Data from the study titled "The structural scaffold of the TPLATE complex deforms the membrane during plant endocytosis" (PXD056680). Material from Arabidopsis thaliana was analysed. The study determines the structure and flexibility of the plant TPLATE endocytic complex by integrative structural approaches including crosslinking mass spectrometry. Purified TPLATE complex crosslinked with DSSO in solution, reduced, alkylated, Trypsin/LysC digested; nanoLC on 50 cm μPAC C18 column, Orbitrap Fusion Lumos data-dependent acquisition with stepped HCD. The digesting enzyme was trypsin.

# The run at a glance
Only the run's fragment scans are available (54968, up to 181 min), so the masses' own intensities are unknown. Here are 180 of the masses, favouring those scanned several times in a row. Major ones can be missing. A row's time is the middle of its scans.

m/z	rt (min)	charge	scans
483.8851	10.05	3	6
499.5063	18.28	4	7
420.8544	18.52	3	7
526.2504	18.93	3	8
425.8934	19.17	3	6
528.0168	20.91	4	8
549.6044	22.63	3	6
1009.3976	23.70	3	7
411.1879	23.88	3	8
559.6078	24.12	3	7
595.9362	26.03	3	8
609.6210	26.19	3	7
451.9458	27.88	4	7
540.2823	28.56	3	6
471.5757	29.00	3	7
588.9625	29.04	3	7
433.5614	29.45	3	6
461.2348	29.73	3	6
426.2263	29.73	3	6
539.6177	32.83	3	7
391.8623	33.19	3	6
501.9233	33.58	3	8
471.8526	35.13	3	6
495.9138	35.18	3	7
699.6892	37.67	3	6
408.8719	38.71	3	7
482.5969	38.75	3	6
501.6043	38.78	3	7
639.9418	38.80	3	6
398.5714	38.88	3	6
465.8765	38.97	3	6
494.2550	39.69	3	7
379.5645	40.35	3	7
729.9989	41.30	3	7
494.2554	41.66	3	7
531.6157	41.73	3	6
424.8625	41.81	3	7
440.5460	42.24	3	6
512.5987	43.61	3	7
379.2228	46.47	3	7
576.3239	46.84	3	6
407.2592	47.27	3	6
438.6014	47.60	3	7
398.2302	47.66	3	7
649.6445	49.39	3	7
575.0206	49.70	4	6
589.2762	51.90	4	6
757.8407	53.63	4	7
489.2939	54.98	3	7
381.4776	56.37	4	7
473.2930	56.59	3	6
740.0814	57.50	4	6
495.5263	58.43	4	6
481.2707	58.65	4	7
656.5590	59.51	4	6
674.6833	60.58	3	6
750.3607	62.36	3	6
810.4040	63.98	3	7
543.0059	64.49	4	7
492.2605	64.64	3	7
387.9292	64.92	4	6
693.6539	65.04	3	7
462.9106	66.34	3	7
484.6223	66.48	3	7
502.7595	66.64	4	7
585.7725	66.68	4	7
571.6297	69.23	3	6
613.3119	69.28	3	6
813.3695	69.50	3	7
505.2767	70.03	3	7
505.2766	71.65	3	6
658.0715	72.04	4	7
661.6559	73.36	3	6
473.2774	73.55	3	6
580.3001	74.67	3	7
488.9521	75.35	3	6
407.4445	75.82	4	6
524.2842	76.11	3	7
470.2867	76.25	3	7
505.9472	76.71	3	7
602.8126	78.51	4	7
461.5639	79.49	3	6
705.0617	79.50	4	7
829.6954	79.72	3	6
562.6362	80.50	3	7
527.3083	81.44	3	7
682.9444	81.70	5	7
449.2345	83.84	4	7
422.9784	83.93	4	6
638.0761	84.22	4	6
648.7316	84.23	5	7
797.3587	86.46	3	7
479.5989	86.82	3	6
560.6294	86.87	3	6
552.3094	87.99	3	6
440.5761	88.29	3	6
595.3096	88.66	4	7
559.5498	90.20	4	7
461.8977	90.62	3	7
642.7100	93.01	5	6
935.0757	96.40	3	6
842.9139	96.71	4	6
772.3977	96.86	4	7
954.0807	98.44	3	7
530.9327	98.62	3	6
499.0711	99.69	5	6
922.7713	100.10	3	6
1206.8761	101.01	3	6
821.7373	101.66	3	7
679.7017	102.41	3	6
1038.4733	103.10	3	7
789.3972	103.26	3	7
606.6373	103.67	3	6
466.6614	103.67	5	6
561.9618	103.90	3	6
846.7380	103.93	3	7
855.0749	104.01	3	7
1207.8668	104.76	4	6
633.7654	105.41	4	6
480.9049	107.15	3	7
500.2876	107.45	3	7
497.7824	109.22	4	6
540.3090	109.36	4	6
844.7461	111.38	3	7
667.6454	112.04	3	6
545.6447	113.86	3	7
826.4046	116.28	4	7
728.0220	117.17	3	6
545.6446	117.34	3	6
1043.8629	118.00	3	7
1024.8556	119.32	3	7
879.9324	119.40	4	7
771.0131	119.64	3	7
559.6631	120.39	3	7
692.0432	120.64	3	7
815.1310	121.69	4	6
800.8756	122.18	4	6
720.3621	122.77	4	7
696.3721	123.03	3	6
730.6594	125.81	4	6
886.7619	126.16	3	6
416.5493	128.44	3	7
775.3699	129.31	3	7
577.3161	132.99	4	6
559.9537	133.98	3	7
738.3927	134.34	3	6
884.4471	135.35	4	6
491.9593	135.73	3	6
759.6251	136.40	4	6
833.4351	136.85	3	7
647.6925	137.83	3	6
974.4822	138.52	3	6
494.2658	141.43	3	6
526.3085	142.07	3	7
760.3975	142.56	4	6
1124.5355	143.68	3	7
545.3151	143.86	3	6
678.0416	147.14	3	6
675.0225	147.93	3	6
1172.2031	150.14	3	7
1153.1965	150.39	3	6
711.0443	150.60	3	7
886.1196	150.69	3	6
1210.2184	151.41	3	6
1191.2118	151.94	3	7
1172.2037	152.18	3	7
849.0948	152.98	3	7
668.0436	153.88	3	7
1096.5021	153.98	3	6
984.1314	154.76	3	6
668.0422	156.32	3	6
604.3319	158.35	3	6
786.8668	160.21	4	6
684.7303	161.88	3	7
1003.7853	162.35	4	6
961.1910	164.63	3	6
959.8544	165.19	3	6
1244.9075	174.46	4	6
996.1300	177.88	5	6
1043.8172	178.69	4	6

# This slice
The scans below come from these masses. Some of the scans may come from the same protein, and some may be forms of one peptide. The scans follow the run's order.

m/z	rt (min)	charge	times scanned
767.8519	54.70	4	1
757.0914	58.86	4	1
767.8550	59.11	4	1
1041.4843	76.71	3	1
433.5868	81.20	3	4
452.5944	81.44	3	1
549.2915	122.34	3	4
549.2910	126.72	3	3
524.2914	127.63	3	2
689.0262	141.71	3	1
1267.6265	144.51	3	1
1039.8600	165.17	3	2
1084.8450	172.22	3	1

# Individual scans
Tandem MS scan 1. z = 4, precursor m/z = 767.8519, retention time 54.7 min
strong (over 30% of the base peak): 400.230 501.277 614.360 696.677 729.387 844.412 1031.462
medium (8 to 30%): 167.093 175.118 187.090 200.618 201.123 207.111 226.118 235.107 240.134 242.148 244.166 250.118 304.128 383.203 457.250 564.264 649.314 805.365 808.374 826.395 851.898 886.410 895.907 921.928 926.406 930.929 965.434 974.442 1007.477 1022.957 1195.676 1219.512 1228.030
Identified fragments:
m/z 400.23: y3+
m/z 501.28: y4+
m/z 844.41: y7+
m/z 729.39: y6+
m/z 614.36: y5+
m/z 1031.46: b18++
m/z 175.12: y1+
m/z 930.93: b16++
m/z 1007.48: y8+
m/z 974.44: b17++
m/z 965.43: b25+++
m/z 1022.96: b18-NH3++
m/z 304.13: b3-H2O+
m/z 383.20: y3-NH3+
m/z 1228.03: b21++
m/z 886.41: b15-H2O++
m/z 826.40: y7-H2O+
m/z 1219.51: b21-NH3++
m/z 201.12: internal SL
m/z 207.11: a2+
m/z 226.12: internal PQ
m/z 921.93: b16-H2O++
m/z 851.90: b14++
m/z 235.11: b2+
m/z 200.62: y3++
m/z 808.37: b13++
m/z 564.26: b5+
Ranking: {"FSSLEKPQFDH[Carbamidomethyl]QNSSASNYDDLTPQR": "60%", "FSSLEKPQFD[Carbamidomethyl]HQNSSASNYDDLTPQR": "5%", "something unlisted": "35%"}

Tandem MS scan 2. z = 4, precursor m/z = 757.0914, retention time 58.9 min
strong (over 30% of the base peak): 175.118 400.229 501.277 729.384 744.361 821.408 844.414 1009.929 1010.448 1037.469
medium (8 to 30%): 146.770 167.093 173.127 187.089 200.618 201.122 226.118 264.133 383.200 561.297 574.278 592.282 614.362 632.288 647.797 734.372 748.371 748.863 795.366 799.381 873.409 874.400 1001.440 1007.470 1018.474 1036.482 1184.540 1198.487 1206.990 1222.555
Identified fragments:
m/z 400.23: y3+
m/z 844.41: y7+
m/z 501.28: y4+
m/z 175.12: y1+
m/z 729.38: y6+
m/z 1009.93: b18++
m/z 614.36: y5+
m/z 226.12: internal PQ
m/z 200.62: y3++
m/z 1007.47: y8+
m/z 799.38: b7-H2O+
m/z 383.20: y3-NH3+
Ranking: {"FPSMEKPQFDHQNSSGSNYDDLTPQR": "90%"}

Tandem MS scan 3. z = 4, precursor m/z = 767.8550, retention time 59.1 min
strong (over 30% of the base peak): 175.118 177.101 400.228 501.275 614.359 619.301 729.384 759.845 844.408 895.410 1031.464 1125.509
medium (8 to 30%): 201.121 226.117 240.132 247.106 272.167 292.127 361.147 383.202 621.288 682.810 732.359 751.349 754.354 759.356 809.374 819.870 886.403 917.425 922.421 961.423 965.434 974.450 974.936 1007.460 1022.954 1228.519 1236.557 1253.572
Identified fragments:
m/z 400.23: y3+
m/z 501.28: y4+
m/z 844.41: y7+
m/z 895.41: b15++
m/z 175.12: y1+
m/z 729.38: y6+
m/z 177.10: a1+
m/z 614.36: y5+
m/z 1031.46: b18++
m/z 965.43: b25+++
m/z 292.13: b2+
m/z 1007.46: y8+
m/z 201.12: internal SL
m/z 361.15: b3-H2O+
m/z 383.20: y3-NH3+
m/z 886.40: b15-H2O++
m/z 922.42: b16-NH3++
m/z 621.29: b5+
m/z 226.12: internal PQ
m/z 751.35: b12++
m/z 1022.95: b18-NH3++
m/z 1236.56: b10+
m/z 974.45: b17++
m/z 732.36: b6-NH3+
Ranking: {"[Carbamidomethyl]-FSSLEKPQFDHQNSSASNYDDLTPQR": "35%", "something unlisted": "65%"}

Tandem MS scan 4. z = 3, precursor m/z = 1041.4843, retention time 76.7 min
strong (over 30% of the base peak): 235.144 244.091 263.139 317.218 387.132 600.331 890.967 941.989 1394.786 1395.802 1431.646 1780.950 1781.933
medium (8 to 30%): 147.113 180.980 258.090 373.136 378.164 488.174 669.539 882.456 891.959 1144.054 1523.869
Identified fragments:
m/z 1395.80: y13+ M+1
m/z 235.14: a2+
m/z 890.97: y16++
m/z 1394.79: y13+
m/z 244.09: internal DQ
m/z 317.22: y3+
m/z 387.13: internal PC[Carbamidomethyl]E
m/z 263.14: b2+
m/z 1780.95: y16+
m/z 600.33: y6+
m/z 1523.87: y14+
m/z 882.46: y16-NH3++
m/z 258.09: internal PC[Carbamidomethyl]
m/z 147.11: y1+
m/z 378.16: b3+
m/z 373.14: internal DQE
Ranking: {"YVDQEDSSSTETPC[Carbamidomethyl]EPVTEIVRPADGLK": "90%"}

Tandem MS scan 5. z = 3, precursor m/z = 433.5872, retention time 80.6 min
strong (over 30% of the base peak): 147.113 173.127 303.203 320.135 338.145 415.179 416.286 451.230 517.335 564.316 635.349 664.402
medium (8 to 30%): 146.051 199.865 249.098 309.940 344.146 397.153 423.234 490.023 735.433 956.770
Identified fragments:
m/z 451.23: b4+
m/z 517.34: y5+
m/z 338.15: b3+
m/z 564.32: b5+
m/z 303.20: y3+
m/z 664.40: y6+
m/z 320.14: b3-H2O+
m/z 147.11: y1+
m/z 416.29: y4+
m/z 635.35: b6+
m/z 735.43: y7+
m/z 423.23: a4+
m/z 249.10: b2-H2O+
Ranking: {"EHALLAFTLGVK": "99%"}

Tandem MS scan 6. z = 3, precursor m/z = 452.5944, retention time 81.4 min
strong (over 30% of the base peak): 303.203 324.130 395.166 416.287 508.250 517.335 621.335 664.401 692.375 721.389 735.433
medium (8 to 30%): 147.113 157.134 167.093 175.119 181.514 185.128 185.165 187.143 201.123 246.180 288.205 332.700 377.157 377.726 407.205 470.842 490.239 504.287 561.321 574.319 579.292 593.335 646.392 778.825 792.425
Identified fragments:
m/z 508.25: b4+
m/z 395.17: b3+
m/z 517.34: y5+
m/z 664.40: y6+
m/z 621.34: b5+
m/z 324.13: b2+
m/z 692.38: b6+
m/z 303.20: y3+
m/z 416.29: y4+
m/z 735.43: y7+
m/z 147.11: y1+
m/z 157.13: internal AL-CO
m/z 490.24: b4-H2O+
m/z 377.16: b3-H2O+
m/z 246.18: y2+
m/z 185.13: internal AL
m/z 593.34: a5+
m/z 332.70: y6++
m/z 646.39: y6-H2O+
Ranking: {"[Carbamidomethyl]-EHALLAFTLGVK": "40%", "EH[Carbamidomethyl]ALLAFTLGVK": "25%", "E[Carbamidomethyl]HALLAFTLGVK": "5%", "something unlisted": "30%"}

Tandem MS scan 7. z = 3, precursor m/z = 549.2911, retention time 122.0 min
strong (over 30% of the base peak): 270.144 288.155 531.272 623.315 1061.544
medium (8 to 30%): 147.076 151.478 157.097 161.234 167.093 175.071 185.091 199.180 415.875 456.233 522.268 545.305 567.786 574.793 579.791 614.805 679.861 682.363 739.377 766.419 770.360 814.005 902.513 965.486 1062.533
Identified fragments:
m/z 531.27: y8++
m/z 623.32: y10++
m/z 270.14: b3-H2O+
m/z 1061.54: y8+
m/z 288.16: b3+
m/z 185.09: internal PS
m/z 679.86: y11++
m/z 574.79: y9++
m/z 157.10: internal PS-CO
m/z 147.08: a2+
m/z 175.07: b2+
m/z 522.27: y8-H2O++
m/z 614.81: y10-NH3++
Ranking: {"SSLLPSPTDLH[Carbamidomethyl]FFK": "35%", "something unlisted": "65%"}

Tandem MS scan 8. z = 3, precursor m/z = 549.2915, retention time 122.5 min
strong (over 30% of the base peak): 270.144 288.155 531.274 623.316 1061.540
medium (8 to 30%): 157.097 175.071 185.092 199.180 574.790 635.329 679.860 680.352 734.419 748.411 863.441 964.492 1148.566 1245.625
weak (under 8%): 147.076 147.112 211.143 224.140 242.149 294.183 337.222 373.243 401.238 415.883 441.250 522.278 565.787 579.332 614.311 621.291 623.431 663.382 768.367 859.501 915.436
Identified fragments:
m/z 531.27: y8++
m/z 623.32: y10++
m/z 270.14: b3-H2O+
m/z 1061.54: y8+
m/z 288.16: b3+
m/z 574.79: y9++
m/z 157.10: internal PS-CO
m/z 185.09: internal PS
m/z 1148.57: y9+
m/z 964.49: y7+
m/z 679.86: y11++
m/z 635.33: y4+
m/z 863.44: y6+
m/z 175.07: b2+
m/z 1245.63: y10+
m/z 748.41: y5+
m/z 147.08: a2+
m/z 768.37: internal PTDLH[Carbamidomethyl]F
m/z 441.25: y3+
m/z 614.31: y10-H2O++
m/z 565.79: y9-H2O++
m/z 373.24: a4+
m/z 401.24: b4+
m/z 211.14: internal LP
m/z 294.18: y2+
m/z 147.11: y1+
Ranking: {"SSLLPSPTDLH[Carbamidomethyl]FFK": "90%"}

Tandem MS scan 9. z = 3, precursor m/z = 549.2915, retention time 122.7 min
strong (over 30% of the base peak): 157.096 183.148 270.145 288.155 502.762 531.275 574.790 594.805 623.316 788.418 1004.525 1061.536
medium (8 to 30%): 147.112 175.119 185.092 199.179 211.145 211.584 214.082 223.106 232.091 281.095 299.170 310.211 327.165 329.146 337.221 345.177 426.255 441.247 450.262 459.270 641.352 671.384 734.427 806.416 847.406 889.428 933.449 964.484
Identified fragments:
m/z 502.76: y8++
m/z 594.81: y10++
m/z 1004.53: y8+
m/z 345.18: b3+
m/z 214.08: b2-H2O+
m/z 806.42: y6+
m/z 327.17: b3-H2O+
m/z 441.25: y3+
m/z 147.11: y1+
m/z 232.09: b2+
Ranking: {"[Carbamidomethyl]-SSLLPSPTDLHFFK": "45%", "SSLLPSPTDLH[Carbamidomethyl]FFK": "25%", "something unlisted": "30%"}

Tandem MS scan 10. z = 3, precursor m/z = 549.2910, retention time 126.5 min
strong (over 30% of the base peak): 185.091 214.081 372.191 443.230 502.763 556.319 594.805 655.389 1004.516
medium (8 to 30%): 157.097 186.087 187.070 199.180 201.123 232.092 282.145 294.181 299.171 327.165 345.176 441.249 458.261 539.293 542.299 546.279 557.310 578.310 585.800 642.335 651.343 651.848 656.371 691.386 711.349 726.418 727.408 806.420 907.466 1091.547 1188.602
Identified fragments:
m/z 502.76: y8++
m/z 594.81: y10++
m/z 1004.52: y8+
m/z 214.08: b2-H2O+
m/z 185.09: internal PS
m/z 1188.60: y10+
m/z 1091.55: y9+
m/z 345.18: b3+
m/z 232.09: b2+
m/z 157.10: internal PS-CO
m/z 546.28: y9++
m/z 327.17: b3-H2O+
m/z 907.47: y7+
m/z 651.85: y11++ M+1
m/z 806.42: y6+
m/z 578.31: y4+
m/z 458.26: b4+
m/z 651.34: y11++
m/z 201.12: internal SL
m/z 441.25: y3+
m/z 585.80: y10-H2O++
m/z 282.15: internal PSP
m/z 711.35: internal PTDLHF
m/z 691.39: y5+
m/z 294.18: y2+
Ranking: {"[Carbamidomethyl]-SSLLPSPTDLHFFK": "70%", "something unlisted": "30%"}

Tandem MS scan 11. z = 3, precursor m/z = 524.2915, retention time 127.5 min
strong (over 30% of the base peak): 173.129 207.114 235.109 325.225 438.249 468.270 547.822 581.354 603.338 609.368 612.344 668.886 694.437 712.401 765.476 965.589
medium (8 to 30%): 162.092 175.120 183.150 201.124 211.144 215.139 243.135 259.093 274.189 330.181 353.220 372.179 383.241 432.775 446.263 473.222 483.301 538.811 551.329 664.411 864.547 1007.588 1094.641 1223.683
Identified fragments:
m/z 765.48: y6+
m/z 668.89: y11++
m/z 712.40: y12++
m/z 612.34: y10++
m/z 581.35: y4+
m/z 207.11: a2+
m/z 694.44: y5+
m/z 468.27: y3+
m/z 235.11: b2+
m/z 547.82: y9++
m/z 603.34: y10-H2O++
m/z 965.59: y8+
m/z 173.13: internal SL-CO
m/z 483.30: y8++
m/z 864.55: y7+
m/z 201.12: internal SL
m/z 175.12: y1+
m/z 274.19: y2+
m/z 243.14: internal LE
m/z 330.18: b3-H2O+
m/z 215.14: internal LE-CO
m/z 259.09: internal EE
m/z 1094.64: y9+
m/z 1223.68: y10+
m/z 446.26: y11+++
m/z 432.78: y7++
m/z 383.24: y6++
m/z 372.18: internal LEE
Ranking: {"FSLEETVAILH[Carbamidomethyl]VR": "90%"}

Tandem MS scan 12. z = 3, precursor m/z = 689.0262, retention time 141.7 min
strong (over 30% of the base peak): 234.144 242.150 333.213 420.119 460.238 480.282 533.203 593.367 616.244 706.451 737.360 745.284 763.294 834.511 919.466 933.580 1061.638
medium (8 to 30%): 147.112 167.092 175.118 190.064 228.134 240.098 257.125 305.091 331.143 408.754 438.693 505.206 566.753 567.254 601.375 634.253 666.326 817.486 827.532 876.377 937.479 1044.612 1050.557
Identified fragments:
m/z 745.28: b6-H2O+
m/z 763.29: b6+
m/z 616.24: b5-H2O+
m/z 834.51: y7+
m/z 420.12: b3+
m/z 533.20: b4+
m/z 480.28: y4+
m/z 234.14: y2+
m/z 933.58: y8+
m/z 593.37: y5+
m/z 706.45: y6+
m/z 1061.64: y9+
m/z 242.15: internal LQ
m/z 333.21: y3+
m/z 876.38: b7+
m/z 634.25: b5+
m/z 228.13: internal QV
m/z 817.49: y7-NH3+
m/z 305.09: b2+
m/z 257.13: internal QQ
m/z 505.21: a4+
m/z 408.75: y7-H2O++
m/z 1044.61: y9-NH3+
m/z 190.06: a1+
m/z 147.11: y1+
Ranking: {"[Carbamidomethyl]-C[Carbamidomethyl]SDLTELQQVQILFVSK": "70%", "something unlisted": "30%"}

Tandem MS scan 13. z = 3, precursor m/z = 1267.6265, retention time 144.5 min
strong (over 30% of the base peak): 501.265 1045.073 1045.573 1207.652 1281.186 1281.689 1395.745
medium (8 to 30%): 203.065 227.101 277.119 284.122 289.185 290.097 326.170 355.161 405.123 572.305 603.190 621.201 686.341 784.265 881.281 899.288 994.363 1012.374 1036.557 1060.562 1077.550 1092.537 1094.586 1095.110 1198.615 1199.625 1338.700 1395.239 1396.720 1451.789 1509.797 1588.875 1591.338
Identified fragments:
m/z 1045.57: y21++ M+1
m/z 1207.65: y24++
m/z 1281.69: y25++ M+1
m/z 1045.07: y21++
m/z 501.27: y5+
m/z 1395.75: y27++ M+1
m/z 1281.19: y25++
m/z 1338.70: y26++
m/z 1395.24: y27++
m/z 899.29: b8+
m/z 1396.72: y15+
m/z 227.10: internal PE
m/z 686.34: y7+
m/z 289.19: y3+
m/z 1094.59: y22++
m/z 1012.37: b9+
m/z 621.20: b6+
m/z 1199.63: y13+ M+1
m/z 603.19: b6-H2O+
m/z 326.17: internal PEV
m/z 1198.62: y13+
m/z 572.31: y6+
m/z 284.12: internal APD
m/z 203.07: b2+
m/z 881.28: b8-H2O+
m/z 994.36: b9-H2O+
m/z 1451.79: y28++
m/z 290.10: b3+
m/z 405.12: b4+
m/z 1036.56: y21-NH3++
m/z 355.16: internal APDA
m/z 784.27: b7+
Ranking: {"SDSDSEYDILDFPEVPNVLLRPTPGATSVNAPDAAK": "99%"}

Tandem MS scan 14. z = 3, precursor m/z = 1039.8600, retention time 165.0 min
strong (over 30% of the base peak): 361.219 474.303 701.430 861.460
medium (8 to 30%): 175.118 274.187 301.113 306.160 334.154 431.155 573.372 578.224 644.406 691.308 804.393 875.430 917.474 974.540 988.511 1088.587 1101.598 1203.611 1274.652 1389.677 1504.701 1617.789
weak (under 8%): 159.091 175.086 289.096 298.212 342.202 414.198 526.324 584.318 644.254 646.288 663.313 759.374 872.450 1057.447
Identified fragments:
m/z 861.46: y8+
m/z 701.43: y7+
m/z 474.30: y4+
m/z 361.22: y3+
m/z 1088.59: y10+
m/z 1203.61: y11+
m/z 1504.70: y14+
m/z 974.54: y9+
m/z 573.37: y5+
m/z 175.12: y1+
m/z 988.51: b8+
m/z 1274.65: y12+
m/z 804.39: b6+
m/z 301.11: internal GDQ
m/z 1389.68: y13+
m/z 334.15: b2+
m/z 691.31: b5+
m/z 274.19: y2+
m/z 578.22: b4+
m/z 431.16: internal WED
m/z 917.47: b7+
m/z 306.16: a2+
m/z 1617.79: y15+
m/z 644.41: y6+
m/z 1101.60: b9+
m/z 298.21: internal LLA
m/z 159.09: immonium W
m/z 663.31: a5+
m/z 342.20: internal DLL
m/z 414.20: internal GDQL
m/z 289.10: internal C[Carbamidomethyl]GA
Ranking: {"FWEDLLLALVGDQLDDADNIC[Carbamidomethyl]GAVLSVR": "99%"}

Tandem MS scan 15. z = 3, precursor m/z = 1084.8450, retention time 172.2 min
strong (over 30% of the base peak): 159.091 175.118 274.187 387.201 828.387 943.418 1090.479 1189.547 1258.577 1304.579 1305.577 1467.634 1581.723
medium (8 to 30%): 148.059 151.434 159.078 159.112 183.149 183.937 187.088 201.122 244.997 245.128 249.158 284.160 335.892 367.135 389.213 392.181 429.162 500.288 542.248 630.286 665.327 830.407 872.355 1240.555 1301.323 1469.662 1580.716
Identified fragments:
m/z 274.19: y2+
m/z 159.09: immonium W
m/z 1090.48: y8+
m/z 828.39: y6+
m/z 387.20: b3+
m/z 943.42: y7+
m/z 1467.63: y11+
m/z 175.12: y1+
m/z 1305.58: y10+ M+1
m/z 1304.58: y10+
m/z 1581.72: y12+ M+1
m/z 1189.55: y9+
m/z 1258.58: b11+
m/z 429.16: internal PSED
m/z 392.18: internal LYD
m/z 1580.72: y12+
m/z 500.29: b4+
m/z 201.12: b2+
m/z 389.21: y3+
m/z 665.33: y5+
m/z 542.25: internal PSEDI
m/z 830.41: b7+
m/z 1240.56: b11-H2O+
Ranking: {"SLWLQDSPSEDITSILYDVFDYFEDVR": "99%"}

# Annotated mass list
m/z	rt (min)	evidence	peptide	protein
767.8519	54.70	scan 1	FSSLEKPQFDH[Carbamidomethyl]QNSSASNYDDLTPQR (uncertain)	Regulator of Vps4 activity in the MVB pathway protein (A0A654EF48), if the peptide is right
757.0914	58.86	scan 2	FPSMEKPQFDHQNSSGSNYDDLTPQR	Regulator of Vps4 activity in the MVB pathway protein (A0A654EF48)
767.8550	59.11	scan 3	[Carbamidomethyl]-FSSLEKPQFDHQNSSASNYDDLTPQR (only a guess)	Regulator of Vps4 activity in the MVB pathway protein (A0A654EF48), if the peptide is right
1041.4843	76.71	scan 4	YVDQEDSSSTETPC[Carbamidomethyl]EPVTEIVRPADGLK	hypothetical protein (A0A7G2E565)
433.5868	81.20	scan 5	EHALLAFTLGVK	A1
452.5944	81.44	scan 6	[Carbamidomethyl]-EHALLAFTLGVK (only a guess)	A1, if the peptide is right
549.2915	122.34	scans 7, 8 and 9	SSLLPSPTDLH[Carbamidomethyl]FFK	NCBP
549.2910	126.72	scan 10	[Carbamidomethyl]-SSLLPSPTDLHFFK (uncertain)	NCBP, if the peptide is right
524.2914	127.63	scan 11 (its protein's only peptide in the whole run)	FSLEETVAILH[Carbamidomethyl]VR	hypothetical protein (A0A7G2EKA0) (rests on one peptide)
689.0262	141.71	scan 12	[Carbamidomethyl]-C[Carbamidomethyl]SDLTELQQVQILFVSK (uncertain)	Regulator of Vps4 activity in the MVB pathway protein (A0A654EF48), if the peptide is right
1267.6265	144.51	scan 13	SDSDSEYDILDFPEVPNVLLRPTPGATSVNAPDAAK	Regulator of Vps4 activity in the MVB pathway protein (A0A654EF48)
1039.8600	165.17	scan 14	FWEDLLLALVGDQLDDADNIC[Carbamidomethyl]GAVLSVR	NCBP
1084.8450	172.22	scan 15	SLWLQDSPSEDITSILYDVFDYFEDVR	MKP1

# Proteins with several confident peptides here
- Scans 2 and 13: 2 peptides of Regulator of Vps4 activity in the MVB pathway protein (AN1_LOCUS3453, A0A654EF48). These scans cover residues 234-269 and 482-507 of its 619 residues. Scans 1, 3 and 12 may belong here too.
- Scans 8 and 14: 2 peptides of Eukaryotic translation initiation factor NCBP (NCBP, Q9FK59). These scans cover residues 91-104 and 134-161 of its 221 residues. Scans 7, 9 and 10 may belong here too.